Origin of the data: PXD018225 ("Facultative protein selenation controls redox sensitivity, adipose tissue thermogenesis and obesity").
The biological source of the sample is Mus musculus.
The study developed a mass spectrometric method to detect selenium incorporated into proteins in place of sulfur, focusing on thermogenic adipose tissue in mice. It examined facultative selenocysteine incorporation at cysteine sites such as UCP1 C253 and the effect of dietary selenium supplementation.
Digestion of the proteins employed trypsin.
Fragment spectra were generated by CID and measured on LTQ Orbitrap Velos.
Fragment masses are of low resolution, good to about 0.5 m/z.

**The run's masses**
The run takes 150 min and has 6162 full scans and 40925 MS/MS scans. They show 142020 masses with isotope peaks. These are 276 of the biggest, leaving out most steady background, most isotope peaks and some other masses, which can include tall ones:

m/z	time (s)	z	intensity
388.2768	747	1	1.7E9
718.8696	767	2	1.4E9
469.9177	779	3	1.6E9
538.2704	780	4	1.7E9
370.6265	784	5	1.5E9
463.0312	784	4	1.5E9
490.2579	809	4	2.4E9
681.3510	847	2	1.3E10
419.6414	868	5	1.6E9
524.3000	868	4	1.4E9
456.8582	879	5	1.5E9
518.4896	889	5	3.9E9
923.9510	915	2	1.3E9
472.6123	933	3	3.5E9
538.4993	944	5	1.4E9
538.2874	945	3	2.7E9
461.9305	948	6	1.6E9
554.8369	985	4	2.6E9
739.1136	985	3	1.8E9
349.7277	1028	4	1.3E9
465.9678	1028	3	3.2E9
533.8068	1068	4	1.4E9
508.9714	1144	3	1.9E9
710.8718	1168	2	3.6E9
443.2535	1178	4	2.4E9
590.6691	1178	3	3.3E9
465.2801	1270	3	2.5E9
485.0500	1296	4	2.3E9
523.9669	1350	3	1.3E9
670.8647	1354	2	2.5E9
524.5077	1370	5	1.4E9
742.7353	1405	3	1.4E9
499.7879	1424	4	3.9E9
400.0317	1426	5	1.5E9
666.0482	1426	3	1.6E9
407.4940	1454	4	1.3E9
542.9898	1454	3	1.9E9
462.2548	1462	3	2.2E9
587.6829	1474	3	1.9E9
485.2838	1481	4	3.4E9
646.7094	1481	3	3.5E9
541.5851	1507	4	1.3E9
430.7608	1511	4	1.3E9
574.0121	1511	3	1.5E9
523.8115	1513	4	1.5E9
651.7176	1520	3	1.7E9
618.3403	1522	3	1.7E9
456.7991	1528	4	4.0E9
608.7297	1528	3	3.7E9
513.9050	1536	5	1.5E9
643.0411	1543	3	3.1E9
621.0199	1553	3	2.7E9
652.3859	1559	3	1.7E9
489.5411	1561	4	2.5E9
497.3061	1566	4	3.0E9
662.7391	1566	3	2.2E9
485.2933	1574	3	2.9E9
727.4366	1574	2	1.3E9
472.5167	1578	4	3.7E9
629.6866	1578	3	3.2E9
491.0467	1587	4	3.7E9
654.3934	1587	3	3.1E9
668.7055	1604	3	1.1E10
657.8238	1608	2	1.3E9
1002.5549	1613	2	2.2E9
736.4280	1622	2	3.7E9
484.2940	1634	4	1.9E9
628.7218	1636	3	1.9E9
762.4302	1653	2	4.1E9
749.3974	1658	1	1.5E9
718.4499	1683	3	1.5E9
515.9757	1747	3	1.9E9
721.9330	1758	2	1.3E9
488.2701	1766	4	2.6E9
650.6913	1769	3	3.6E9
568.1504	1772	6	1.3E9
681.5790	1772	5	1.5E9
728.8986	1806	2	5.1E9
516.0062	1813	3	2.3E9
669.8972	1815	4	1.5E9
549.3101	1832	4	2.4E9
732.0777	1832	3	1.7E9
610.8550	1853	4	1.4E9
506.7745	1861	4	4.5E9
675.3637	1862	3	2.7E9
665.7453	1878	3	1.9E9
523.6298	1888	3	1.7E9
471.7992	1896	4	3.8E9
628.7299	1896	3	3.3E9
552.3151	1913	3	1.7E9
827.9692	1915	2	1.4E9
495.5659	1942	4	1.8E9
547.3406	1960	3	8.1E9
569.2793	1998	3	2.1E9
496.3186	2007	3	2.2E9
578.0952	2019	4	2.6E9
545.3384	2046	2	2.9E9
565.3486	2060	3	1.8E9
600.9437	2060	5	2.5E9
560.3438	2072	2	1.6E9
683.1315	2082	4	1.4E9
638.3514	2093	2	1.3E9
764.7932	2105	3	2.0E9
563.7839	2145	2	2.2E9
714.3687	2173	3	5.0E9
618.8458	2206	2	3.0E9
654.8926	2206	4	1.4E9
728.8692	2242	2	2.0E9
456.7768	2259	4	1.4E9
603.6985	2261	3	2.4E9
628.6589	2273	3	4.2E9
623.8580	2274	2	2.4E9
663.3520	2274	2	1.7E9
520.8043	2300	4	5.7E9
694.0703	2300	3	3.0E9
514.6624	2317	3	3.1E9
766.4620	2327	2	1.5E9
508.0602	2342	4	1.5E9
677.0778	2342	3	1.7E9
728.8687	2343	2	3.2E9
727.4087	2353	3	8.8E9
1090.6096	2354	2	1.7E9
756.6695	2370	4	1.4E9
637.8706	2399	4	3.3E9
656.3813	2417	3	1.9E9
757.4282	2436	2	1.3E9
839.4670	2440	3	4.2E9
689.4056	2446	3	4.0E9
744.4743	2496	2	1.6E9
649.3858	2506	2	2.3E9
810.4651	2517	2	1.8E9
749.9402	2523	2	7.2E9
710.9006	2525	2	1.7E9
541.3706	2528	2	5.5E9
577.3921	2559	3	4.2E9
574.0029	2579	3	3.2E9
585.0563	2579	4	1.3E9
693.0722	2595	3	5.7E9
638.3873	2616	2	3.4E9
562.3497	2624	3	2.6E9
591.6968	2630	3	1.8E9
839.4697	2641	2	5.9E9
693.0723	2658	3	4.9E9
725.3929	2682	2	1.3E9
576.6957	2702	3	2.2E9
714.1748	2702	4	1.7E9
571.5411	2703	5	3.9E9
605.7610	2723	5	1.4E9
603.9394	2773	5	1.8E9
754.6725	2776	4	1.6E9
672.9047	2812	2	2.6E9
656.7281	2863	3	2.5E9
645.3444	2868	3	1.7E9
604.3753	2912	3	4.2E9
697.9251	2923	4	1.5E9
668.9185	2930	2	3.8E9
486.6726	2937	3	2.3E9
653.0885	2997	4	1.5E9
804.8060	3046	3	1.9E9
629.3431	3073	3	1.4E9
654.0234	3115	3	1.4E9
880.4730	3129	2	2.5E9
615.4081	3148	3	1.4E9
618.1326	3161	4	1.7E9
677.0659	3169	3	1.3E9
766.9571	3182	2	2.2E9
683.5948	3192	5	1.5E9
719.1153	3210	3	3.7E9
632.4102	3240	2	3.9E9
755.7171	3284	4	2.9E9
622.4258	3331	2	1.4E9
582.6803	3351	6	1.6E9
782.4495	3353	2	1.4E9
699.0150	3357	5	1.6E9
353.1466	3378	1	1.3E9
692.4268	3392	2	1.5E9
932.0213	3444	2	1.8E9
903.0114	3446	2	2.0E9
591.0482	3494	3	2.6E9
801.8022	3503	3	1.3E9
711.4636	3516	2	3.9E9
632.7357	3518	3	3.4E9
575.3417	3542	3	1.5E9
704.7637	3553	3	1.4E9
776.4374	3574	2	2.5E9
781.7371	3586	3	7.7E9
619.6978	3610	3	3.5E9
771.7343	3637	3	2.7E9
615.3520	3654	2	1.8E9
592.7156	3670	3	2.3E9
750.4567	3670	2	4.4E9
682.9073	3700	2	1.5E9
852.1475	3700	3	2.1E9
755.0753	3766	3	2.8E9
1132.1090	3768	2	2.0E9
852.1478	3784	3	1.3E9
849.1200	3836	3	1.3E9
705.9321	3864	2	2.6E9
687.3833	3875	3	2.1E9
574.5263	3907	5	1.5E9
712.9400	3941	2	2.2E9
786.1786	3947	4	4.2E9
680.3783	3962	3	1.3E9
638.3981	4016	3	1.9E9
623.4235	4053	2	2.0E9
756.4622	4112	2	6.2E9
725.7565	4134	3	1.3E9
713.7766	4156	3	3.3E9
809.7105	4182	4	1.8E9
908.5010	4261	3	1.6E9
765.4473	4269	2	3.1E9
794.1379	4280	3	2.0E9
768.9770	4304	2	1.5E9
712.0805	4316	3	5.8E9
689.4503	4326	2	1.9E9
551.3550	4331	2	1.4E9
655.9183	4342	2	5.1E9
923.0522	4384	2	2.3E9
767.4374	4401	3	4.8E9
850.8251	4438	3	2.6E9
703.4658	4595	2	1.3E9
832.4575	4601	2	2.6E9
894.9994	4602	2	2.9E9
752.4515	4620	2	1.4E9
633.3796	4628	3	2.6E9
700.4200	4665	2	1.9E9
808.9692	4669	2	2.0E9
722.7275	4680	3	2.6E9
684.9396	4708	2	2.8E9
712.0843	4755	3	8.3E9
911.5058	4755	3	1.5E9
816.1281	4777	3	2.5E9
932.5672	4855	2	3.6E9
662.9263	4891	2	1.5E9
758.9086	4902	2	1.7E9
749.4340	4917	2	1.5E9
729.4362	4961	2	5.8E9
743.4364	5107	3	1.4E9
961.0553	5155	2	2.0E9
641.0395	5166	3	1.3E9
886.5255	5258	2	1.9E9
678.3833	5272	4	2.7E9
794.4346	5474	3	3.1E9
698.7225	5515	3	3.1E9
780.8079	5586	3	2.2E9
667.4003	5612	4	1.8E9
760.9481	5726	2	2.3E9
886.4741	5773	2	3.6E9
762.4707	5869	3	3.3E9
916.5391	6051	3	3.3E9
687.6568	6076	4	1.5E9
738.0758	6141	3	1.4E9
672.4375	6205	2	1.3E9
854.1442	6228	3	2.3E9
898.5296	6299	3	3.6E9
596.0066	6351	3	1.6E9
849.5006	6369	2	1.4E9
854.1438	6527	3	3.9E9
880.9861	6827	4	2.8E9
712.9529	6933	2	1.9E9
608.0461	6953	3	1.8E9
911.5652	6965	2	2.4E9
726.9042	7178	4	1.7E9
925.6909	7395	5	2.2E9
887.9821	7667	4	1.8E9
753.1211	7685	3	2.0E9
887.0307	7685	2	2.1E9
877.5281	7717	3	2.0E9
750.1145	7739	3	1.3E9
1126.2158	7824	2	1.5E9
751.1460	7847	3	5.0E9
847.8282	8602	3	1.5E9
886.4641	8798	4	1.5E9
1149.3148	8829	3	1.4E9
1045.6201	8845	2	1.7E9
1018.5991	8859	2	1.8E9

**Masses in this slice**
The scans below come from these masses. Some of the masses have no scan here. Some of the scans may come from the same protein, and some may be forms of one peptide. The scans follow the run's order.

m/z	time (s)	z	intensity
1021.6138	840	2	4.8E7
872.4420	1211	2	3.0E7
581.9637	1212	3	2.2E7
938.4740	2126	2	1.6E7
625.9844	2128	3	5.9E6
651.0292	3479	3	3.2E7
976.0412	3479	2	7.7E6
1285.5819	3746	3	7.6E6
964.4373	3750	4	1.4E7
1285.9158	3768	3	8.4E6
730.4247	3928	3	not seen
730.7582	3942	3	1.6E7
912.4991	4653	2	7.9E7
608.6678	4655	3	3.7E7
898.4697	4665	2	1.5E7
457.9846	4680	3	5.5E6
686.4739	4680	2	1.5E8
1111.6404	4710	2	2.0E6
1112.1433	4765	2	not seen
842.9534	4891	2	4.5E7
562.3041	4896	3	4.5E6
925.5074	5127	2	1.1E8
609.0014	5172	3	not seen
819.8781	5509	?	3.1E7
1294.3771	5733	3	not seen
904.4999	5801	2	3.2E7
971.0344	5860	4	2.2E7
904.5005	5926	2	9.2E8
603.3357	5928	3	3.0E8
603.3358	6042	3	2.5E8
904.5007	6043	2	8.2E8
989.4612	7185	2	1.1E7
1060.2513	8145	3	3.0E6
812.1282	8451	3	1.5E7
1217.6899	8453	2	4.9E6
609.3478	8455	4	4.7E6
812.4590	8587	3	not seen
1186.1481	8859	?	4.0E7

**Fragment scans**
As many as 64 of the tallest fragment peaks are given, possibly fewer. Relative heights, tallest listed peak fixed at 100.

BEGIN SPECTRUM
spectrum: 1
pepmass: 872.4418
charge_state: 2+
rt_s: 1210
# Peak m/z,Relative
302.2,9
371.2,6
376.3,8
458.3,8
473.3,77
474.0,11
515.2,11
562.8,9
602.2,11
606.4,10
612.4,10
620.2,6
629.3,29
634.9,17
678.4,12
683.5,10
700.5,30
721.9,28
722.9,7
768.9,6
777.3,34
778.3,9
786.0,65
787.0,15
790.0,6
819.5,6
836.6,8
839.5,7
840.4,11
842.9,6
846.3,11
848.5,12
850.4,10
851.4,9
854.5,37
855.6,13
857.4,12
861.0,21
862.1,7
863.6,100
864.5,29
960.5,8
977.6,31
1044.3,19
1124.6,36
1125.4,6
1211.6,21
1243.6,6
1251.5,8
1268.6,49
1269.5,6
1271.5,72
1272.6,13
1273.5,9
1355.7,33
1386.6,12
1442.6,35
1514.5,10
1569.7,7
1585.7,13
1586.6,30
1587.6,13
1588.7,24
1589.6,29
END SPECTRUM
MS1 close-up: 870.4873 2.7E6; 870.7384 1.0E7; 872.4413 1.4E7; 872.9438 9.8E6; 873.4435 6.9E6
Peak assignments: 376.3 [y1], 473.3 [y2], 629.3 [y3], 700.5 [y4], 977.6 [y6], 1124.6 [y7], 562.8 [y7²⁺], 1211.6 [y8], 606.4 [y8²⁺], 1268.6 [y9], 634.9 [y9²⁺], 1355.7 [y10], 678.4 [y10²⁺], 1442.6 [y11], 721.9 [y11²⁺], 786.0 [y12²⁺], 302.2 [b2], 620.2 [b6], 1044.3 [b9], 1271.5 [b11], 612.4 [y3-NH3], 846.3 [y5-NH3], 960.5 [y6-NH3], 1251.5 [y9-NH3], 371.2 [b3-H2O], 515.2 [b5-H2O], 602.2 [b6-H2O], 1243.6 [a11], 863.6 [precursor-H2O²⁺], 1125.4 [y7 isotope], 1269.5 [y9 isotope], 1272.6 [b11 isotope]
Sequence: [Acetyl]-MQSSGSFNYARPK[TMT6plex] [very high, 99%]

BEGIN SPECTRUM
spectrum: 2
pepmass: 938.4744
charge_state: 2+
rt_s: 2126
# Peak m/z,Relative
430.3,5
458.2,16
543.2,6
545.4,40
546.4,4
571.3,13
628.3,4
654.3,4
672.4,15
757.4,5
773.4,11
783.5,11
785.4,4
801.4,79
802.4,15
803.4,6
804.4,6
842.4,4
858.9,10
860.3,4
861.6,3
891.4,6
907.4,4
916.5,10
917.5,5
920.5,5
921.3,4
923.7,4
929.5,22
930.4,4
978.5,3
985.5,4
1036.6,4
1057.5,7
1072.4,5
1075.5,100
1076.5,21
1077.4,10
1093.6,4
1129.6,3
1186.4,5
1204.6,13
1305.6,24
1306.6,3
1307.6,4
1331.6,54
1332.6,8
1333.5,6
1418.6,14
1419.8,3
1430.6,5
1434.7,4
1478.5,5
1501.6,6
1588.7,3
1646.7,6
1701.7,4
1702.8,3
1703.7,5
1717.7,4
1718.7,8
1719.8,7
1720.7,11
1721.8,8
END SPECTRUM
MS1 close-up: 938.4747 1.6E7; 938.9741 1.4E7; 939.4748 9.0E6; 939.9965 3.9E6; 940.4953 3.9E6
Peak assignments: 545.4 [y5], 804.4 [y8], 891.4 [y9], 978.5 [y10], 1075.5 [y11], 1204.6 [y12], 1305.6 [y13], 1418.6 [y14], 458.2 [b1], 571.3 [b2], 672.4 [b3], 801.4 [b4], 985.5 [b6], 1072.4 [b7], 1129.6 [b8], 1331.6 [b10], 1430.6 [b11], 1501.6 [b12], 1588.7 [b13], 1701.7 [b14], 1057.5 [y11-H2O], 654.3 [b3-H2O], 783.5 [b4-H2O], 430.3 [a1], 543.2 [a2], 773.4 [a4], 929.5 [precursor-H2O²⁺], 546.4 [y5 isotope], 802.4 [b4 isotope], 1076.5 [y11 isotope], 1306.6 [y13 isotope], 1332.6 [b10 isotope], 1419.8 [y14 isotope], 1702.8 [b14 isotope]
Sequence: [TMT6plex]-C[Nethylmaleimide]LTEPSSGSDVASIR [very high, 99%]

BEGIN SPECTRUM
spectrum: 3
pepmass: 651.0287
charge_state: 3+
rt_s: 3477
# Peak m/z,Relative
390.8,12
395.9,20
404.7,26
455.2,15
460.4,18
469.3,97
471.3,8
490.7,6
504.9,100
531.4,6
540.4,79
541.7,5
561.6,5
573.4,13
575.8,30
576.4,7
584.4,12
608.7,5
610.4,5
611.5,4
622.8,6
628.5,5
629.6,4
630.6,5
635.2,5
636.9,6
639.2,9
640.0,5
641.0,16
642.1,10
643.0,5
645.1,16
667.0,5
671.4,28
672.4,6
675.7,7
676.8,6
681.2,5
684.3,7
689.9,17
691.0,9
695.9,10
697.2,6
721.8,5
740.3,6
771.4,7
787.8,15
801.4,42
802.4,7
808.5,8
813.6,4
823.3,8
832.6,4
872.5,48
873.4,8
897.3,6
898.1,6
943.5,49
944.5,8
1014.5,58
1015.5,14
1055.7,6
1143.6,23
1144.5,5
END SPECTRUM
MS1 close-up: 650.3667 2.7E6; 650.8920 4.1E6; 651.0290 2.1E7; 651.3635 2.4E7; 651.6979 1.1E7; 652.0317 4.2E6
Peak assignments: 573.4 [y5], 801.4 [y6], 872.5 [y7], 943.5 [y8], 1014.5 [y9], 1143.6 [y10], 641.0 [y11²⁺], 684.3 [y12²⁺], 471.3 [b2], 584.4 [b3], 671.4 [b4], 808.5 [b5], 404.7 [b5²⁺], 469.3 [b6²⁺], 504.9 [b7²⁺], 540.4 [b8²⁺], 575.8 [b9²⁺], 689.9 [b10²⁺], 832.6 [b13²⁺], 787.8 [b12-H2O²⁺], 460.4 [y4 or b6-H2O²⁺], 645.1 [precursor-H2O³⁺], 672.4 [b4 isotope], 802.4 [y6 isotope], 873.4 [y7 isotope], 944.5 [y8 isotope], 1015.5 [y9 isotope], 1144.5 [y10 isotope]
Sequence: [TMT6plex]-LQISHEAAAC[Nethylmaleimide]ITALR [very high, 99%]

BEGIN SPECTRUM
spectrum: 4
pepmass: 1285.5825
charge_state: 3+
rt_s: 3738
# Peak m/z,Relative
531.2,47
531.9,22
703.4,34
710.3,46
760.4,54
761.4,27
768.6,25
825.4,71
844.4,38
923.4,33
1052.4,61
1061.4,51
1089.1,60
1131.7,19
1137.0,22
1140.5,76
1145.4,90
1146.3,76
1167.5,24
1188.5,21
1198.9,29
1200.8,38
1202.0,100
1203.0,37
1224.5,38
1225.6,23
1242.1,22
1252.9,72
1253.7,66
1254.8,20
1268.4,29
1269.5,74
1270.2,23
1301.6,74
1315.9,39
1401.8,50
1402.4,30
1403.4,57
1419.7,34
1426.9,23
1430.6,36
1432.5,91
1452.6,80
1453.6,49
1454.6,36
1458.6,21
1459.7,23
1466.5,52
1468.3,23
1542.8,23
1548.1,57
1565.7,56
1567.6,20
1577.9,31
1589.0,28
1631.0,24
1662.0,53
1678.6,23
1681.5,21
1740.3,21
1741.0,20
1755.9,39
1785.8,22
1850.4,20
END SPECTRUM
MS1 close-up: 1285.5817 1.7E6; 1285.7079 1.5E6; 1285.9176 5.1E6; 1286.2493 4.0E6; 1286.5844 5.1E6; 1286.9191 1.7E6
Peak assignments: 703.4 [y4], 760.4 [y5], 923.4 [y6], 1052.4 [y7], 1167.5 [y8], 1224.5 [y9], 1452.6 [y10], 1565.7 [y11], 1755.9 [y26²⁺], 1061.4 [b5], 531.2 [b5²⁺], 1419.7 [b9], 710.3 [b9²⁺], 825.4 [b11²⁺], 1089.1 [b15²⁺], 1145.4 [b16²⁺], 1202.0 [b17²⁺], 1315.9 [b18²⁺], 1401.8 [b20²⁺], 1466.5 [b21²⁺], 1548.1 [b22²⁺], 1740.3 [b26²⁺], 1567.6 [b23-H2O²⁺], 761.4 [y5 isotope], 1225.6 [y9 isotope], 1453.6 [y10 isotope]
Sequence: [TMT6plex]-DK[TMT6plex]EDDGGEDDDANC[Nethylmaleimide]NLIC[Nethylmaleimide]GDEYGPETK[TMT6plex] [very high, 99%]

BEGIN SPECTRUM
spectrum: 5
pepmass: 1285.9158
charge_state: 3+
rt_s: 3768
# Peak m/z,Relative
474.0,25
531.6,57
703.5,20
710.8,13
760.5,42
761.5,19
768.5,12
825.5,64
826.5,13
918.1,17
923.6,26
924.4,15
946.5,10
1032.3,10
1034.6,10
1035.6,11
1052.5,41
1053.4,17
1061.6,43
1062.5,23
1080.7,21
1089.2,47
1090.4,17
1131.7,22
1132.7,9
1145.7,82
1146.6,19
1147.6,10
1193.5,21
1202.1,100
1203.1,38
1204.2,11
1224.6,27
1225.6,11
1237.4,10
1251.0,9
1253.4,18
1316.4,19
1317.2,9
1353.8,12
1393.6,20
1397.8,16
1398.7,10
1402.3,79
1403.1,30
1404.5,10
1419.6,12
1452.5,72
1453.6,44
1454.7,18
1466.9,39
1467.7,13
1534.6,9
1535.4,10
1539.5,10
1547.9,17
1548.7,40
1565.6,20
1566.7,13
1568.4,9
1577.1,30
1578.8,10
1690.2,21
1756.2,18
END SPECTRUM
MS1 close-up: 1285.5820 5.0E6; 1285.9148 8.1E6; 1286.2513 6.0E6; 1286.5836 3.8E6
Peak assignments: 703.5 [y4], 760.5 [y5], 923.6 [y6], 1052.5 [y7], 1224.6 [y9], 1452.5 [y10], 1565.6 [y11], 1397.8 [y22²⁺], 1756.2 [y26²⁺], 946.5 [b4], 474.0 [b4²⁺], 1061.6 [b5], 531.6 [b5²⁺], 1419.6 [b9], 825.5 [b11²⁺], 918.1 [b13²⁺], 1032.3 [b14²⁺], 1089.2 [b15²⁺], 1145.7 [b16²⁺], 1202.1 [b17²⁺], 1316.4 [b18²⁺], 1402.3 [b20²⁺], 1466.9 [b21²⁺], 1690.2 [b25²⁺], 1034.6 [y7-H2O], 1035.6 [y7-NH3], 1577.1 [y25²⁺ or b23²⁺], 761.5 [y5 isotope], 1053.4 [y7 isotope], 1062.5 [b5 isotope], 1225.6 [y9 isotope], 1453.6 [y10 isotope], 1566.7 [y11 isotope]
Sequence: [TMT6plex]-DK[TMT6plex]EDDGGEDDDANC[Nethylmaleimide]NLIC[Nethylmaleimide]GDEYGPETK[TMT6plex] selected as M+1 [high, 90%]

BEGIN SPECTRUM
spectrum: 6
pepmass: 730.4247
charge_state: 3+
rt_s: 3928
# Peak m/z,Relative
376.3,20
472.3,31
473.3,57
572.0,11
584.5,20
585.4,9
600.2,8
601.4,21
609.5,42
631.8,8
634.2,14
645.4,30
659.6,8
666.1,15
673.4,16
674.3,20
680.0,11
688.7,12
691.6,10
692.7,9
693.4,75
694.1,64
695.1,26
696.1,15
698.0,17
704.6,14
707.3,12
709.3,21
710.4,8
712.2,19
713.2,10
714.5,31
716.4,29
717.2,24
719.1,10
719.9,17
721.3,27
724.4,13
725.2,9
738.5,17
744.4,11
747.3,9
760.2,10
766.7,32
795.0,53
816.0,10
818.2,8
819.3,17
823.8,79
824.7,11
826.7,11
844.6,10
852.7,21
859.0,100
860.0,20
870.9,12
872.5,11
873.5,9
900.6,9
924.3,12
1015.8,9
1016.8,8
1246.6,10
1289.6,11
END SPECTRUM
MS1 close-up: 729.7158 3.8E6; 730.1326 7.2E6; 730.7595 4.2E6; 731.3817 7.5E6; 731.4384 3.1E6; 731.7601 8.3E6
Peak assignments: 376.3 [y1], 473.3 [y2], 601.4 [y3], 714.5 [y4], 900.6 [y5], 1246.6 [y8], 472.3 [b6²⁺], 572.0 [b8²⁺], 1289.6 [b9], 645.4 [b9²⁺], 738.5 [b10²⁺], 795.0 [b11²⁺], 859.0 [b12²⁺]
Sequence: [TMT6plex]-RLSLEDQAFWLQPK[TMT6plex] [very high, 99%]

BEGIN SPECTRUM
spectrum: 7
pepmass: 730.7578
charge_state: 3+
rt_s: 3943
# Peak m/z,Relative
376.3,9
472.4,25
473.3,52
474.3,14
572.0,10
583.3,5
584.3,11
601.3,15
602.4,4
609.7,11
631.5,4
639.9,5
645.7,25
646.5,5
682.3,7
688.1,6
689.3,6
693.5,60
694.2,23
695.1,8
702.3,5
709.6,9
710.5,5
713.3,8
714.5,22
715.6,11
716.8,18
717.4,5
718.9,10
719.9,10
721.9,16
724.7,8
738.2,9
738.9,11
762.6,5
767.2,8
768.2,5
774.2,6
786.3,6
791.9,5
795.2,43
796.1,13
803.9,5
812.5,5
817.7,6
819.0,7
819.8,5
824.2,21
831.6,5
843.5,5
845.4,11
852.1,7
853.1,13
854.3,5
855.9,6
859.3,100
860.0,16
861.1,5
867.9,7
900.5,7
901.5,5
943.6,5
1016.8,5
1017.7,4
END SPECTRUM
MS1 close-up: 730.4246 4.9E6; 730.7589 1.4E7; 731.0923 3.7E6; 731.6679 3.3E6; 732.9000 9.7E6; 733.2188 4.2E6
Peak assignments: 376.3 [y1], 473.3 [y2], 601.3 [y3], 714.5 [y4], 900.5 [y5], 943.6 [b6], 472.4 [b6²⁺], 572.0 [b8²⁺], 645.7 [b9²⁺], 738.9 [b10²⁺], 795.2 [b11²⁺], 859.3 [b12²⁺], 583.3 [y3-H2O], 584.3 [y3-NH3], 724.7 [precursor-H2O³⁺], 474.3 [y2 isotope], 602.4 [y3 isotope], 715.6 [y4 isotope], 901.5 [y5 isotope]
Sequence: [TMT6plex]-RLSLEDQAFWLQPK[TMT6plex] selected as M+1 [very high, 99%]

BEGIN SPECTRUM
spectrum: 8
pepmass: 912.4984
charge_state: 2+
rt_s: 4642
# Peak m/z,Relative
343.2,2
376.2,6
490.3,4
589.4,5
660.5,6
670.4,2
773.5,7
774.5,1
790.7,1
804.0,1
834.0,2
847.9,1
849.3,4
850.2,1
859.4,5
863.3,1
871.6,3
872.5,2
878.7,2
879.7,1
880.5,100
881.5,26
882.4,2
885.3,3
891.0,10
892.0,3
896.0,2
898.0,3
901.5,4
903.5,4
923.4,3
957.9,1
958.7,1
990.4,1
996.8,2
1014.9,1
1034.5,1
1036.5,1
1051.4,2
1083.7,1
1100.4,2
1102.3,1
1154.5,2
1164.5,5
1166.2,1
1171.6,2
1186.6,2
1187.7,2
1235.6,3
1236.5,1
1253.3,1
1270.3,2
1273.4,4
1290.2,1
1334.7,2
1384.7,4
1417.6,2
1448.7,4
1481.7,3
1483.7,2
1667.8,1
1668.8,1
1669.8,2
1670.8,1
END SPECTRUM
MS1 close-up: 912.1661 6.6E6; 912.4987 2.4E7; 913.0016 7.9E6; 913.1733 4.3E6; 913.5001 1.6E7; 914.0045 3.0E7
Peak assignments: 376.2 [y1], 923.4 [y5], 1051.4 [y6], 1164.5 [y7], 1235.6 [y8], 1481.7 [y10], 343.2 [b1], 490.3 [b2], 589.4 [b3], 660.5 [b4], 773.5 [b5], 901.5 [b6], 1186.6 [b8], 1448.7 [b10], 849.3 [y4-NH3], 903.5 [precursor-H2O²⁺], 774.5 [b5 isotope], 850.2 [y4-NH3 isotope], 1236.5 [y8 isotope]
Sequence: [TMT6plex]-LFVALQGC[Nethylmaleimide]M[Oxidation]DK[TMT6plex] [very high, 99%]

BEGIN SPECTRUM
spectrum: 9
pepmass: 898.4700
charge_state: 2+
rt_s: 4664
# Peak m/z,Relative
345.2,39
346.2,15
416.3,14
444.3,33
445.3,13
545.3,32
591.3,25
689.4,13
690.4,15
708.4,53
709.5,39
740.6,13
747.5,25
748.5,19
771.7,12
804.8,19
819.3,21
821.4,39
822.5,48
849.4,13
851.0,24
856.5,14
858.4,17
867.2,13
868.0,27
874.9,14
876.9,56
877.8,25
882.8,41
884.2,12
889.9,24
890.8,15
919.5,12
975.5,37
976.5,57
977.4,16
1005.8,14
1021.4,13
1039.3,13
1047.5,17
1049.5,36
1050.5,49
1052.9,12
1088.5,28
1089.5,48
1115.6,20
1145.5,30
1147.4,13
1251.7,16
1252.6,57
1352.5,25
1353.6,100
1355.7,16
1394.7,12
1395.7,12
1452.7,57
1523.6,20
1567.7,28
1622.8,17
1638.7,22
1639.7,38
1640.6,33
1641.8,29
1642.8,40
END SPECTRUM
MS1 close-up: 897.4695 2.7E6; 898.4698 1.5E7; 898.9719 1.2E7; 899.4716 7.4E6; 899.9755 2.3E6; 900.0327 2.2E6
Peak assignments: 747.5 [y7], 975.5 [y8], 1088.5 [y9], 1251.7 [y10], 1352.5 [y11], 444.3 [b2], 545.3 [b3], 708.4 [b4], 821.4 [b5], 1049.5 [b6], 1394.7 [b9], 690.4 [b4-H2O], 416.3 [a2], 345.2 [y3 or b1], 445.3 [b2 isotope], 1395.7 [b9 isotope]
Sequence: [TMT6plex]-DVTYIC[Nethylmaleimide]PFTGAVR [very high, 99%]

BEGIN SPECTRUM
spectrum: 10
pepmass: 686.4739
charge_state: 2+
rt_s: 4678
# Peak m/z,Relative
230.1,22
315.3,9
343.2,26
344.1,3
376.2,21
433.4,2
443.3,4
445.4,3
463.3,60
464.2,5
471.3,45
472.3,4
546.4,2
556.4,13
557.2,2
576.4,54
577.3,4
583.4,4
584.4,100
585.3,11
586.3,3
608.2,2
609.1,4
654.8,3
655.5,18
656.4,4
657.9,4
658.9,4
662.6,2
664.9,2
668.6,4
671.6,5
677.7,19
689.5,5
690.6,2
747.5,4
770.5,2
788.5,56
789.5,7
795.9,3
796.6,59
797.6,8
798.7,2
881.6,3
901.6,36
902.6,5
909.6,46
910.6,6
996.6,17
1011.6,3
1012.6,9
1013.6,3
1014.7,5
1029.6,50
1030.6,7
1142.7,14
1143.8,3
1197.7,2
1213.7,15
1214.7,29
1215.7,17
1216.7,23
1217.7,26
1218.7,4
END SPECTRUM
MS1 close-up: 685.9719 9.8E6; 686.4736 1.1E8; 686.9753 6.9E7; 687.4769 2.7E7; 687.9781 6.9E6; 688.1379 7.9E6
Peak assignments: 376.2 [y1], 463.3 [y2], 576.4 [y3], 689.5 [y4], 788.5 [y5], 901.6 [y6], 1029.6 [y7], 343.2 [b1], 471.3 [b2], 584.4 [b3], 796.6 [b5], 909.6 [b6], 996.6 [b7], 445.4 [y2-H2O], 671.6 [y4-H2O], 770.5 [y5-H2O], 1011.6 [y7-H2O], 1012.6 [y7-NH3], 315.3 [a1], 443.3 [a2], 556.4 [a3], 655.5 [a4], 881.6 [a6], 677.7 [precursor-H2O²⁺], 464.2 [y2 isotope], 472.3 [b2 isotope], 577.3 [y3 isotope], 585.3 [b3 isotope], 690.6 [y4 isotope], 789.5 [y5 isotope], 797.6 [b5 isotope], 902.6 [y6 isotope], 910.6 [b6 isotope], 1013.6 [y7-NH3 isotope], 1030.6 [y7 isotope]
Sequence: [TMT6plex]-LQLVLLSK[TMT6plex] [very high, 99%]

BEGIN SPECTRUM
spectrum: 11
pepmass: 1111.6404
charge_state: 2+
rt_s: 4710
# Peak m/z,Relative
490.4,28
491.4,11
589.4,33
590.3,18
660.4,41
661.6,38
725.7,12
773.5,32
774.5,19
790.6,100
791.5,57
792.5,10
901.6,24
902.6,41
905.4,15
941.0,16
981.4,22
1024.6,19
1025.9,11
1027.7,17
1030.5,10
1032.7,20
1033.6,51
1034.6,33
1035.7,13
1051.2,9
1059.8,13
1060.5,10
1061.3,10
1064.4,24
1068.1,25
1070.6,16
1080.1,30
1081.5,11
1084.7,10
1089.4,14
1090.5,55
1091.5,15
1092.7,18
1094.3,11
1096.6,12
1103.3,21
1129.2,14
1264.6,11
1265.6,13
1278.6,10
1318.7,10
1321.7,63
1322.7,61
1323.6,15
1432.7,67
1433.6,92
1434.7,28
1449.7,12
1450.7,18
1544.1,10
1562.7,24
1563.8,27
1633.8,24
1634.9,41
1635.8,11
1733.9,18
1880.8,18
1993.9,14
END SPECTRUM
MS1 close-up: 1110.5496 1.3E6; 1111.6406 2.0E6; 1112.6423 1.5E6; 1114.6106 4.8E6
Compared with scan 8, this peptide measures about 398.28 Da heavier. The peaks in common include that scan's b2, b3, b4, b5 and b6. Shifted by that mass: that scan's y5 to 1321.7 (y7 here), y6 to 1449.7 (y8 here), y7 to 1562.7 (y9 here), y8 to 1633.8 (y10 here).
Peak assignments: 790.6 [y3], 1264.6 [y6], 1321.7 [y7], 1449.7 [y8], 1562.7 [y9], 1633.8 [y10], 941.0 [y12²⁺], 490.4 [b2], 589.4 [b3], 660.4 [b4], 773.5 [b5], 901.6 [b6], 1432.7 [b10], 491.4 [b2 isotope], 774.5 [b5 isotope], 791.5 [y3 isotope], 1322.7 [y7 isotope], 1563.8 [y9 isotope]
Sequence: [TMT6plex]-LFVALQGC[Nethylmaleimide]MDK[TMT6plex]GK[TMT6plex] [very high, 99%]

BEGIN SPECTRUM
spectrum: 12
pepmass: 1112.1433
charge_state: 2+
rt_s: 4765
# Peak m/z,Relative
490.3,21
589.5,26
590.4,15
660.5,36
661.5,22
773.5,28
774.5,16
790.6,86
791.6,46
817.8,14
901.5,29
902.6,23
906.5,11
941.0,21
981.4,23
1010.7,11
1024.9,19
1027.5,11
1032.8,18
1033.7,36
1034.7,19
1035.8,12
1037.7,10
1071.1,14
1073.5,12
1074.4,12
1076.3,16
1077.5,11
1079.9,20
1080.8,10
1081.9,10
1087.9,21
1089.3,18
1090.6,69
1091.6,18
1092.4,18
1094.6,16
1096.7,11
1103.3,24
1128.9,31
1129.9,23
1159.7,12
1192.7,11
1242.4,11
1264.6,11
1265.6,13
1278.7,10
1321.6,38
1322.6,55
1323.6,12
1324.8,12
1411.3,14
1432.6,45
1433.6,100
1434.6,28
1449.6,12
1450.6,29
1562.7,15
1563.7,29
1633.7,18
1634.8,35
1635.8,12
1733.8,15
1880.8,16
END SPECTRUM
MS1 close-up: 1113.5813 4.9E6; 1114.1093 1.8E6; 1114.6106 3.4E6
Peak assignments: 790.6 [y3], 1264.6 [y6], 1321.6 [y7], 1449.6 [y8], 1562.7 [y9], 1633.7 [y10], 490.3 [b2], 589.5 [b3], 660.5 [b4], 773.5 [b5], 901.5 [b6], 1432.6 [b10], 774.5 [b5 isotope], 791.6 [y3 isotope]
Sequence: [TMT6plex]-LFVALQGC[Nethylmaleimide]MDK[TMT6plex]GK[TMT6plex] selected as M+1 [high, 95%]

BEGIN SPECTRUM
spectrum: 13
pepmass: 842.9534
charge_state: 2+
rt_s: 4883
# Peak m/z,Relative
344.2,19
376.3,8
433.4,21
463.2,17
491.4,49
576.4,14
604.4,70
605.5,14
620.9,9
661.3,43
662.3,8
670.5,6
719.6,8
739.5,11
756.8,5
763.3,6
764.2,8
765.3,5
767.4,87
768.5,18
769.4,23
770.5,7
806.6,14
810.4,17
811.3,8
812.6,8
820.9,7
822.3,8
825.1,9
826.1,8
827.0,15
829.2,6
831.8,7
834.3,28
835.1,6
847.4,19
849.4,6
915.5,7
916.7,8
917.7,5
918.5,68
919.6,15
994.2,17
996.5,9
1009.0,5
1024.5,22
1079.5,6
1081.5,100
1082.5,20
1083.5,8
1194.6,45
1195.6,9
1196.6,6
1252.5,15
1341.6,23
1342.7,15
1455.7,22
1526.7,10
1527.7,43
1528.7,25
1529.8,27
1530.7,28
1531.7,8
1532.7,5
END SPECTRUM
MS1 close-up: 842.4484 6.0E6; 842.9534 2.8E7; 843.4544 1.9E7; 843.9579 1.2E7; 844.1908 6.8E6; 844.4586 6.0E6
Peak assignments: 376.3 [y1], 433.4 [y2], 661.3 [y3], 847.4 [y4], 918.5 [y5], 1081.5 [y6], 1194.6 [y7], 1341.6 [y8], 344.2 [b1], 491.4 [b2], 604.4 [b3], 767.4 [b4], 1024.5 [b6], 1252.5 [b7], 463.2 [a2], 576.4 [a3], 996.5 [a6], 834.3 [precursor-H2O²⁺], 605.5 [b3 isotope], 662.3 [y3 isotope], 768.5 [b4 isotope], 919.6 [y5 isotope], 1082.5 [y6 isotope], 1195.6 [y7 isotope], 1342.7 [y8 isotope]
Sequence: [TMT6plex]-NFLYAWC[Nethylmaleimide]GK[TMT6plex] [very high, 99%]

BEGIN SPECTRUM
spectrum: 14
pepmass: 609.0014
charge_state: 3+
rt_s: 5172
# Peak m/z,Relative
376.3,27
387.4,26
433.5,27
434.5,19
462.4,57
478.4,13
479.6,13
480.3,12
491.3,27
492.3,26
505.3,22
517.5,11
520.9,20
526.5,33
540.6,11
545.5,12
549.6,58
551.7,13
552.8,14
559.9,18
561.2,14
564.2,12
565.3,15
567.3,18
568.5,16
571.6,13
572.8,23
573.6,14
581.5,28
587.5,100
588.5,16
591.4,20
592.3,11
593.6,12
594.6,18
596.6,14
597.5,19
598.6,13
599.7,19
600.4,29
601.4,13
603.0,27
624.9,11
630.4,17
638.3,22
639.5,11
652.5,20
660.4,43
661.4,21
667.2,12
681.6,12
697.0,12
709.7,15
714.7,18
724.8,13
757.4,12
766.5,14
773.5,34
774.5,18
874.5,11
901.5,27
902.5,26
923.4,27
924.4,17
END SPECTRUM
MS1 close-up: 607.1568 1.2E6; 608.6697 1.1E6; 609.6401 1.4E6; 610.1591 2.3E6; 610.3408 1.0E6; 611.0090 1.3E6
Peak assignments: 376.3 [y1], 491.3 [y2], 638.3 [y3], 923.4 [y5], 526.5 [y6²⁺], 660.4 [b4], 773.5 [b5], 387.4 [b5²⁺], 901.5 [b6], 462.4 [y5²⁺ or a2], 639.5 [y3 isotope], 661.4 [b4 isotope], 774.5 [b5 isotope], 924.4 [y5 isotope]
Sequence: [TMT6plex]-LFVALQGC[Nethylmaleimide]M[Oxidation]DK[TMT6plex] selected as M+1 [very high, 99%]

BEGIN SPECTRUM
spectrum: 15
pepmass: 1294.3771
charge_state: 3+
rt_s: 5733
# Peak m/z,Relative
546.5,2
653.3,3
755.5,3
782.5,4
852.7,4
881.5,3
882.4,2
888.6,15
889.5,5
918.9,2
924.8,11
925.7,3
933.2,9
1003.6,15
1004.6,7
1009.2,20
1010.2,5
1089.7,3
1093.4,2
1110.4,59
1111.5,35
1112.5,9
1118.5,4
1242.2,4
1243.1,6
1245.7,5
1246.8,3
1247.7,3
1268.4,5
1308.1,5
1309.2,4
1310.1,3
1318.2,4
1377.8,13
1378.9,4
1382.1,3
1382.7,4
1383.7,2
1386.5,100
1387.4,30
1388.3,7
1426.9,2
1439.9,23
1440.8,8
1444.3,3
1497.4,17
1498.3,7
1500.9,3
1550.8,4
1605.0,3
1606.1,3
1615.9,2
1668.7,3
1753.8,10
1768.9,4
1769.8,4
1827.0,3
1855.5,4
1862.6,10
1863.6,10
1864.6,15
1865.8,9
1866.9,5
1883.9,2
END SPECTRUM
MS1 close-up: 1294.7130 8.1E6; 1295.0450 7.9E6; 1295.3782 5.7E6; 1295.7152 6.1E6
Peak assignments: 546.5 [y3], 888.6 [y6], 1003.6 [y7], 1118.5 [y8], 1247.7 [y9], 1009.2 [y14²⁺], 1386.5 [y19²⁺], 924.8 [y19³⁺], 1500.9 [y21²⁺], 653.3 [b3], 782.5 [b4], 881.5 [b5], 1110.4 [b7], 1864.6 [b12], 933.2 [b12²⁺], 1089.7 [b15²⁺], 1268.4 [b16²⁺], 1439.9 [b19²⁺], 1497.4 [b20²⁺], 1753.8 [b25²⁺], 1093.4 [b7-NH3], 1377.8 [y19-NH3²⁺ or y19-H2O²⁺], 882.4 [b5 isotope], 889.5 [y6 isotope], 1004.6 [y7 isotope], 1111.5 [b7 isotope], 1865.8 [b12 isotope]
Sequence: [TMT6plex]-FFEEVNDPAK[TMT6plex]NDALEK[TMT6plex]VEDDTLQGLK[TMT6plex] [very high, 99%]

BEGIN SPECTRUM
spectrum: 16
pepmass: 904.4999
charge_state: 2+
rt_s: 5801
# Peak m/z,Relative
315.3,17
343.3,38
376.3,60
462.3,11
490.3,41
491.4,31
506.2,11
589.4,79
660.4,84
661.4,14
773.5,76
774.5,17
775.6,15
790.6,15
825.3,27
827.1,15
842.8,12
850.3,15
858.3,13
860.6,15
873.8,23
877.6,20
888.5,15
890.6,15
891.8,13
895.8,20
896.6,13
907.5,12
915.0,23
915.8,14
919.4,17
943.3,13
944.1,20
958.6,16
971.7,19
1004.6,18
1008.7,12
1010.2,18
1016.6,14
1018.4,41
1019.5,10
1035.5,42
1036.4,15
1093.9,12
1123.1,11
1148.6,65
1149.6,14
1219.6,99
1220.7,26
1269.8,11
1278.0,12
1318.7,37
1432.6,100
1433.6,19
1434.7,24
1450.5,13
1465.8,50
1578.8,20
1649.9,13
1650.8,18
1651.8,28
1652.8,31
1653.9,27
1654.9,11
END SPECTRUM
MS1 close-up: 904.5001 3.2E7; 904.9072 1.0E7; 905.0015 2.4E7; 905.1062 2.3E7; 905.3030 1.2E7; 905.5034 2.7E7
Compared with scan 8, the neutral mass is about 16.00 Da lighter. The peaks in common include scan 8's b1, b2, b3, b4, b5 and y1. Shifted by that mass: that scan's b10 to 1432.6, y5 to 907.5, y6 to 1035.5, y7 to 1148.6, y8 to 1219.6.
Peak assignments: 376.3 [y1], 850.3 [y4], 907.5 [y5], 1035.5 [y6], 1148.6 [y7], 1219.6 [y8], 1318.7 [y9], 1465.8 [y10], 343.3 [b1], 490.3 [b2], 589.4 [b3], 660.4 [b4], 773.5 [b5], 958.6 [b7], 1432.6 [b10], 315.3 [a1], 462.3 [a2], 895.8 [precursor-H2O²⁺], 661.4 [b4 isotope], 774.5 [b5 isotope], 1036.4 [y6 isotope], 1149.6 [y7 isotope], 1220.7 [y8 isotope], 1433.6 [b10 isotope]
Sequence: [TMT6plex]-LFVALQGC[Nethylmaleimide]MDK[TMT6plex] [very high, 99%]

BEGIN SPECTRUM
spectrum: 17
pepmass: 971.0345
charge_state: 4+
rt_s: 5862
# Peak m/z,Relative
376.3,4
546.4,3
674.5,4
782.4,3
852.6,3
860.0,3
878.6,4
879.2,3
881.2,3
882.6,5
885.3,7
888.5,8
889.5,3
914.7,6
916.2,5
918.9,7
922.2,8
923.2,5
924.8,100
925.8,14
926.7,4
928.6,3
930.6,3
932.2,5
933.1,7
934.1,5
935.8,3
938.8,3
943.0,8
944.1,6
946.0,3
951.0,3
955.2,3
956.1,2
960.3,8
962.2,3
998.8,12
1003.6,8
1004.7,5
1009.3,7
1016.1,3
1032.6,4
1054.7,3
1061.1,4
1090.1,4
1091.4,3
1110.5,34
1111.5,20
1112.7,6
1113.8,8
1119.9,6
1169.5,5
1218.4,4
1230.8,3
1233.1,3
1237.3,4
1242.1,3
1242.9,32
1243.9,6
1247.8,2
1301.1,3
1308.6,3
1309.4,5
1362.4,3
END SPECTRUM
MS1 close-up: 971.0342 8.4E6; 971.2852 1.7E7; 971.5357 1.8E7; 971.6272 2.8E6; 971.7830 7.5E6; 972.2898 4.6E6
The same neutral mass as scan 15, in a different charge state, but 2 min later. Recurring here: that scan's b4, b7, y3, y6, y7, y9 and y19³⁺.
Peak assignments: 376.3 [y1], 546.4 [y3], 674.5 [y4], 888.5 [y6], 1003.6 [y7], 1247.8 [y9], 924.8 [y19³⁺], 782.4 [b4], 1110.5 [b7], 998.8 [b20³⁺], 960.3 [b19³⁺ or b13-NH3²⁺], 889.5 [y6 isotope], 1004.7 [y7 isotope], 1111.5 [b7 isotope]
Sequence: [TMT6plex]-FFEEVNDPAK[TMT6plex]NDALEK[TMT6plex]VEDDTLQGLK[TMT6plex] [very high, 99%]

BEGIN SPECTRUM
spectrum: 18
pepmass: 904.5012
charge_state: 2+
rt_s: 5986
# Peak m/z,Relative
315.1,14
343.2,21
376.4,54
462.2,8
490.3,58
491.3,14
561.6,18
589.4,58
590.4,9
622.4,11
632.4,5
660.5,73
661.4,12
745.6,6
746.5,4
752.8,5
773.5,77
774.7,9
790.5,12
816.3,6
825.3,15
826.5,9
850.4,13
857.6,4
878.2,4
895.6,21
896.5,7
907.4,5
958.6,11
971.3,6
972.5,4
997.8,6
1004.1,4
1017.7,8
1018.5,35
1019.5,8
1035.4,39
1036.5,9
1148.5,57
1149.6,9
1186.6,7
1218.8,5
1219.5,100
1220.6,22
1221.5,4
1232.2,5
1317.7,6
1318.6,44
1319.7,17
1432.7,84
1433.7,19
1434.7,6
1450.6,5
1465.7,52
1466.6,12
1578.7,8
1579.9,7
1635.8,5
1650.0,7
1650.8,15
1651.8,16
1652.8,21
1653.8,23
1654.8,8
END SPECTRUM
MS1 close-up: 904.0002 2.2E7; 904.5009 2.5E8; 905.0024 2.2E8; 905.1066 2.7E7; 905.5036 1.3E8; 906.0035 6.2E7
The same precursor as scan 16, but 3 min later. Shared peaks include scan 16's y1, y4, y5, y6, y7, y8, y9 and y10.
Peak assignments: 376.4 [y1], 491.3 [y2], 622.4 [y3], 850.4 [y4], 907.4 [y5], 1035.4 [y6], 1148.5 [y7], 1219.5 [y8], 1318.6 [y9], 1465.7 [y10], 343.2 [b1], 490.3 [b2], 589.4 [b3], 660.5 [b4], 773.5 [b5], 958.6 [b7], 1186.6 [b8], 1317.7 [b9], 1432.7 [b10], 315.1 [a1], 462.2 [a2], 632.4 [a4], 895.6 [precursor-H2O²⁺], 590.4 [b3 isotope], 661.4 [b4 isotope], 774.7 [b5 isotope], 1036.5 [y6 isotope], 1149.6 [y7 isotope], 1220.6 [y8 isotope], 1319.7 [y9 isotope], 1433.7 [b10 isotope], 1466.6 [y10 isotope]
Sequence: [TMT6plex]-LFVALQGC[Nethylmaleimide]MDK[TMT6plex] [very high, 99%]

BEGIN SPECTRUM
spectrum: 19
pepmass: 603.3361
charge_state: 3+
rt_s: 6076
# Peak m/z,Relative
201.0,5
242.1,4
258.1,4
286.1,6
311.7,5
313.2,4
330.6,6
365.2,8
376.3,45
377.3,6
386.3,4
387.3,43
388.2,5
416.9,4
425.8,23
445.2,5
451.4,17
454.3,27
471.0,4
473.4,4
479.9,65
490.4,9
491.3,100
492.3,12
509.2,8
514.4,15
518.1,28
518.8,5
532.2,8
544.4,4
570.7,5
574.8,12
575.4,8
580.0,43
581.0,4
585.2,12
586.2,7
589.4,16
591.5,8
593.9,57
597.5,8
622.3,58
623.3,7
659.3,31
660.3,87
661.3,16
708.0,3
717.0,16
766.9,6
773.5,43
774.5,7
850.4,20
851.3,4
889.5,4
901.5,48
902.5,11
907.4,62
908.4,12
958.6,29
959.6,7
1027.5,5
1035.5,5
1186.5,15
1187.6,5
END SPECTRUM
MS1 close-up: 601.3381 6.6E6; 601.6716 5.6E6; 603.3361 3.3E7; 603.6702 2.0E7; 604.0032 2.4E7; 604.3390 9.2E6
Same neutral mass as scan 16, at another charge, but 5 min later. Recurring here: scan 16's b2, b3, b5, b7, y1, y4, y5 and y6.
Peak assignments: 376.3 [y1], 491.3 [y2], 622.3 [y3], 311.7 [y3²⁺], 850.4 [y4], 425.8 [y4²⁺], 907.4 [y5], 454.3 [y5²⁺], 1035.5 [y6], 518.1 [y6²⁺], 574.8 [y7²⁺], 490.4 [b2], 589.4 [b3], 773.5 [b5], 387.3 [b5²⁺], 901.5 [b6], 451.4 [b6²⁺], 958.6 [b7], 479.9 [b7²⁺], 1186.5 [b8], 593.9 [b8²⁺], 659.3 [b9²⁺], 717.0 [b10²⁺], 889.5 [y5-H2O], 445.2 [y5-H2O²⁺], 509.2 [y6-H2O²⁺], 471.0 [b7-H2O²⁺], 708.0 [b10-H2O²⁺], 660.3 [b4 or y9²⁺], 597.5 [precursor-H2O³⁺], 377.3 [y1 isotope], 492.3 [y2 isotope], 623.3 [y3 isotope], 774.5 [b5 isotope], 851.3 [y4 isotope], 902.5 [b6 isotope], 908.4 [y5 isotope], 959.6 [b7 isotope], 1187.6 [b8 isotope]
Sequence: [TMT6plex]-LFVALQGC[Nethylmaleimide]MDK[TMT6plex] [very high, 99%]

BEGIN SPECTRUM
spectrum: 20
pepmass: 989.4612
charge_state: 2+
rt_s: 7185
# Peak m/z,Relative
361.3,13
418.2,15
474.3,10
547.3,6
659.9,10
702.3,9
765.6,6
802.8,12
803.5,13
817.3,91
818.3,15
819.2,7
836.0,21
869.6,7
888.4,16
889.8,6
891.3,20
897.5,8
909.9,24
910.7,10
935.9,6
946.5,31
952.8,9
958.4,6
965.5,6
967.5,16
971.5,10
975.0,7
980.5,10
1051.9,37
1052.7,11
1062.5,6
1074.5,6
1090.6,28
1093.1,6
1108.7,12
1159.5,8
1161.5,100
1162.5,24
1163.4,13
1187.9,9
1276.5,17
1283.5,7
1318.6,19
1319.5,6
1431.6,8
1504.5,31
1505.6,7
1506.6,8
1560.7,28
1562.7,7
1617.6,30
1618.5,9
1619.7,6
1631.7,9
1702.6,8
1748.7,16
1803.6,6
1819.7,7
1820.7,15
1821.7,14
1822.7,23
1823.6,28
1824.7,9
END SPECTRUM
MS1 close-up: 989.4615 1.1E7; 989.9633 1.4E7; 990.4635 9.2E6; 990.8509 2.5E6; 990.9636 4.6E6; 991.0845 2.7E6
Peak assignments: 418.2 [y4], 547.3 [y5], 888.4 [y7], 1074.5 [y8], 1161.5 [y9], 1276.5 [y10], 1504.5 [y11], 1617.6 [y12], 361.3 [b1], 474.3 [b2], 702.3 [b3], 817.3 [b4], 1090.6 [b6], 1318.6 [b7], 1431.6 [b8], 1560.7 [b9], 1631.7 [b10], 1702.6 [b11], 1803.6 [b12], 1062.5 [a6], 980.5 [precursor-H2O²⁺], 818.3 [b4 isotope], 1162.5 [y9 isotope], 1319.5 [b7 isotope], 1505.6 [y11 isotope], 1618.5 [y12 isotope]
Sequence: [TMT6plex]-MLC[Nethylmaleimide]DSWC[Nethylmaleimide]IEAATR [very high, 99%]

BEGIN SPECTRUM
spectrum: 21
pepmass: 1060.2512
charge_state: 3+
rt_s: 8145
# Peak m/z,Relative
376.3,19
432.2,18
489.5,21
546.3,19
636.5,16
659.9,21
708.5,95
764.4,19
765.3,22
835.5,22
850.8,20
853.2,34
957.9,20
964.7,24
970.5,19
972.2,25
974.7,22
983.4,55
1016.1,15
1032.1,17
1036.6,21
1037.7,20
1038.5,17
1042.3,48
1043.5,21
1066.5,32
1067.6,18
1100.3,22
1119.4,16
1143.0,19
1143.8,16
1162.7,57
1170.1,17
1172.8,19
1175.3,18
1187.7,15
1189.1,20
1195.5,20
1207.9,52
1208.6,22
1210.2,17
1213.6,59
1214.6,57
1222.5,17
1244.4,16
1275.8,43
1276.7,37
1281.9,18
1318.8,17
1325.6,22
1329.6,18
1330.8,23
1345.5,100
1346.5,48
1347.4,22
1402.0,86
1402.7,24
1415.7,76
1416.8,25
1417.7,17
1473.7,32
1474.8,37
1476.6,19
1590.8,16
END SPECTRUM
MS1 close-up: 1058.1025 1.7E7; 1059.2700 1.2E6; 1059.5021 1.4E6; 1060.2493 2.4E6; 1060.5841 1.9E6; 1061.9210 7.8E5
Peak assignments: 376.3 [y1], 489.5 [y2], 636.5 [y3], 764.4 [y4], 835.5 [y5], 853.2 [y13²⁺], 983.4 [y15²⁺], 1170.1 [y18²⁺], 1474.8 [b11], 1172.8 [b19²⁺], 1207.9 [b20²⁺], 1345.5 [b22²⁺], 1402.0 [b23²⁺], 970.5 [b16-H2O²⁺]
Sequence: [TMT6plex]-GQ[Ammonia-loss]LTIDQVFPYPSVLSEEQAQFLK[TMT6plex] [very low, 20%]; alternatively [TMT6plex]-GQLTIDQ[Ammonia-loss]VFPYPSVLSEEQAQFLK[TMT6plex] [very low, 15%]
The peaks do not settle the modification site.

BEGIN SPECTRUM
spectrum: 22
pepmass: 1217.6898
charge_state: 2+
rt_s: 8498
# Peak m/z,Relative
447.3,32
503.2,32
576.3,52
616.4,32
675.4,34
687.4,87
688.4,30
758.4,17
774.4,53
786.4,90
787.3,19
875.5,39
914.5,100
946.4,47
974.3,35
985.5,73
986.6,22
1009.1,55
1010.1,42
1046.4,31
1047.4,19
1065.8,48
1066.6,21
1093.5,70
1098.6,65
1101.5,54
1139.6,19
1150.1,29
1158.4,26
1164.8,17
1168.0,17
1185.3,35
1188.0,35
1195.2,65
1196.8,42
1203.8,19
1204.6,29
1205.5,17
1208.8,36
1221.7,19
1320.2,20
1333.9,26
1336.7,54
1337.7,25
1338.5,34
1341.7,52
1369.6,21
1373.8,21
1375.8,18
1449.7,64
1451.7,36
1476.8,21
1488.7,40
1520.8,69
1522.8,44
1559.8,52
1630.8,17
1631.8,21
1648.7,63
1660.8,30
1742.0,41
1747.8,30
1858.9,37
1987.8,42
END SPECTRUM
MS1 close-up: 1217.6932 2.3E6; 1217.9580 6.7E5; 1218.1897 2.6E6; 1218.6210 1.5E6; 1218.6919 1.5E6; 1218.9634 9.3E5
Peak assignments: 447.3 [y2], 576.3 [y3], 675.4 [y4], 774.4 [y5], 875.5 [y6], 946.4 [y7], 1093.5 [y8], 1221.7 [y9], 1336.7 [y10], 1449.7 [y11], 1520.8 [y12], 1648.7 [y13], 1747.8 [y14], 503.2 [b3], 616.4 [b4], 687.4 [b5], 786.4 [b6], 914.5 [b7], 985.5 [b8], 1098.6 [b9], 1341.7 [b11], 1488.7 [b12], 1559.8 [b13], 1660.8 [b14], 1858.9 [b16], 1204.6 [y9-NH3], 1630.8 [y13-H2O], 1631.8 [y13-NH3], 758.4 [a6], 1208.8 [precursor-H2O²⁺], 688.4 [b5 isotope], 787.3 [b6 isotope], 986.6 [b8 isotope], 1205.5 [y9-NH3 isotope], 1337.7 [y10 isotope]
Sequence: [TMT6plex]-SGELAVQALDQFATVVEAK[TMT6plex] [very high, 99%]

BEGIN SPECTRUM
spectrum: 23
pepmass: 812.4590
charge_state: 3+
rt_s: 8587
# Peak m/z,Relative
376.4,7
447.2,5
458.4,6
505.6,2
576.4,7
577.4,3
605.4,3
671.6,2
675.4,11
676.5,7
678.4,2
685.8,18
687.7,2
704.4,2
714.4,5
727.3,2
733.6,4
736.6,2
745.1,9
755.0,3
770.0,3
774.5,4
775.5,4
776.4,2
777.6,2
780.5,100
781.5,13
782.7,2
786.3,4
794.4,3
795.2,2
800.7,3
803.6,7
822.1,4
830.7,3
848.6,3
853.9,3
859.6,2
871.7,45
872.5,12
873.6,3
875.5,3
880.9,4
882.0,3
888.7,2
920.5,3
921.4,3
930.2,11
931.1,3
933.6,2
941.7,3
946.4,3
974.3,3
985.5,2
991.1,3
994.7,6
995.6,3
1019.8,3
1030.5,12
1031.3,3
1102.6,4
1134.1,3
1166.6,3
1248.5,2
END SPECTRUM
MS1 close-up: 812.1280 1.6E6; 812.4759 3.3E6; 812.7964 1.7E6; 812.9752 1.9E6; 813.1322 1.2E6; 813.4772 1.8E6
Peak assignments: 376.4 [y1], 447.2 [y2], 576.4 [y3], 675.4 [y4], 774.5 [y5], 875.5 [y6], 745.1 [b12²⁺], 780.5 [b13²⁺], 930.2 [b16²⁺], 1030.5 [b18²⁺], 871.7 [b15-H2O²⁺], 577.4 [y3 isotope], 676.5 [y4 isotope]
Sequence: [TMT6plex]-SGELAVQALDQFATVVEAK[TMT6plex] selected as M+1 [moderate, 65%]; alternatively [TMT6plex]-SGELAVQALDQ[Deamidated]FATVVEAK[TMT6plex] [very low, 10%]; alternatively [TMT6plex]-SGELAVQ[Deamidated]ALDQFATVVEAK[TMT6plex] [very low, 10%]

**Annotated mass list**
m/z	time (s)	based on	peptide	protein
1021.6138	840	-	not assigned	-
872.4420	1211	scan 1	[Acetyl]-MQSSGSFNYARPK[TMT6plex]	Palld
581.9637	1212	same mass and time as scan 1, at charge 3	[Acetyl]-MQSSGSFNYARPK[TMT6plex]	Palld
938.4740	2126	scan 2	[TMT6plex]-C[Nethylmaleimide]LTEPSSGSDVASIR	Acadvl
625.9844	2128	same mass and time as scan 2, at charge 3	[TMT6plex]-C[Nethylmaleimide]LTEPSSGSDVASIR	Acadvl
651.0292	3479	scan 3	[TMT6plex]-LQISHEAAAC[Nethylmaleimide]ITALR	Dhx9
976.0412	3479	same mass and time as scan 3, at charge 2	[TMT6plex]-LQISHEAAAC[Nethylmaleimide]ITALR	Dhx9
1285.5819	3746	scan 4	[TMT6plex]-DK[TMT6plex]EDDGGEDDDANC[Nethylmaleimide]NLIC[Nethylmaleimide]GDEYGPETK[TMT6plex]	Dhx9
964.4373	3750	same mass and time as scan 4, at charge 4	[TMT6plex]-DK[TMT6plex]EDDGGEDDDANC[Nethylmaleimide]NLIC[Nethylmaleimide]GDEYGPETK[TMT6plex]	Dhx9
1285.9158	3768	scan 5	[TMT6plex]-DK[TMT6plex]EDDGGEDDDANC[Nethylmaleimide]NLIC[Nethylmaleimide]GDEYGPETK[TMT6plex] selected as M+1	Dhx9
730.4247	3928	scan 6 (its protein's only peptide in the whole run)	[TMT6plex]-RLSLEDQAFWLQPK[TMT6plex]	Stab1 (rests on one peptide)
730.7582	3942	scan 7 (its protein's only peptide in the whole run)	[TMT6plex]-RLSLEDQAFWLQPK[TMT6plex] selected as M+1	Stab1 (rests on one peptide)
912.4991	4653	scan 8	[TMT6plex]-LFVALQGC[Nethylmaleimide]M[Oxidation]DK[TMT6plex]	Acadvl
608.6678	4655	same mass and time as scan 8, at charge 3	[TMT6plex]-LFVALQGC[Nethylmaleimide]M[Oxidation]DK[TMT6plex]	Acadvl
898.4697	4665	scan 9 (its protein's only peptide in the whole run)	[TMT6plex]-DVTYIC[Nethylmaleimide]PFTGAVR	Mtmr2 (rests on one peptide)
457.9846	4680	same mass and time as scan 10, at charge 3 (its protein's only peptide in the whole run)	[TMT6plex]-LQLVLLSK[TMT6plex]	Poglut3 (rests on one peptide)
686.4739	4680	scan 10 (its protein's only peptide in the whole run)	[TMT6plex]-LQLVLLSK[TMT6plex]	Poglut3 (rests on one peptide)
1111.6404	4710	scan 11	[TMT6plex]-LFVALQGC[Nethylmaleimide]MDK[TMT6plex]GK[TMT6plex]	Acadvl
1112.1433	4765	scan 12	[TMT6plex]-LFVALQGC[Nethylmaleimide]MDK[TMT6plex]GK[TMT6plex] selected as M+1	Acadvl
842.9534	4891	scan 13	[TMT6plex]-NFLYAWC[Nethylmaleimide]GK[TMT6plex]	Dhx9
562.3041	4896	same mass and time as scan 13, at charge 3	[TMT6plex]-NFLYAWC[Nethylmaleimide]GK[TMT6plex]	Dhx9
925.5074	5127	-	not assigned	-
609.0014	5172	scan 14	[TMT6plex]-LFVALQGC[Nethylmaleimide]M[Oxidation]DK[TMT6plex] selected as M+1	Acadvl
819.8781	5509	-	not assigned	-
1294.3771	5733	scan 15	[TMT6plex]-FFEEVNDPAK[TMT6plex]NDALEK[TMT6plex]VEDDTLQGLK[TMT6plex]	Acadvl
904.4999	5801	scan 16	[TMT6plex]-LFVALQGC[Nethylmaleimide]MDK[TMT6plex]	Acadvl
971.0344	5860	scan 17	[TMT6plex]-FFEEVNDPAK[TMT6plex]NDALEK[TMT6plex]VEDDTLQGLK[TMT6plex]	Acadvl
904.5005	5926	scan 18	[TMT6plex]-LFVALQGC[Nethylmaleimide]MDK[TMT6plex]	Acadvl
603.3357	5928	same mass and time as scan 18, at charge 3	[TMT6plex]-LFVALQGC[Nethylmaleimide]MDK[TMT6plex]	Acadvl
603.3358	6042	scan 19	[TMT6plex]-LFVALQGC[Nethylmaleimide]MDK[TMT6plex]	Acadvl
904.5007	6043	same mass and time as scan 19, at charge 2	[TMT6plex]-LFVALQGC[Nethylmaleimide]MDK[TMT6plex]	Acadvl
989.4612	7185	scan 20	[TMT6plex]-MLC[Nethylmaleimide]DSWC[Nethylmaleimide]IEAATR	Acadvl
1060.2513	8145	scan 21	[TMT6plex]-GQ[Ammonia-loss]LTIDQVFPYPSVLSEEQAQFLK[TMT6plex] (only a guess)	Acadvl, if the peptide is right
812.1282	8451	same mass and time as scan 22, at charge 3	[TMT6plex]-SGELAVQALDQFATVVEAK[TMT6plex]	Acadvl
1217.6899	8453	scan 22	[TMT6plex]-SGELAVQALDQFATVVEAK[TMT6plex]	Acadvl
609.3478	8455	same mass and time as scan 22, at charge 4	[TMT6plex]-SGELAVQALDQFATVVEAK[TMT6plex]	Acadvl
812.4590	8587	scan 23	[TMT6plex]-SGELAVQALDQFATVVEAK[TMT6plex] selected as M+1 (modification uncertain)	Acadvl
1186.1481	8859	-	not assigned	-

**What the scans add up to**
- Scans 2, 8, 11, 12, 14, 15, 16, 17, 18, 19, 20, 22 and 23: 6 peptides of Very long-chain specific acyl-CoA dehydrogenase, mitochondrial (Acadvl, P50544). These scans cover residues 113-138, 216-230, 471-483, 533-551 and 602-614 of its 656 residues. Scan 21 may belong here too.
- Scans 3, 4, 5 and 13: 3 peptides of ATP-dependent RNA helicase A (Dhx9, E9QNN1). These scans cover residues 6-14, 598-624 and 1093-1107 of its 1384 residues.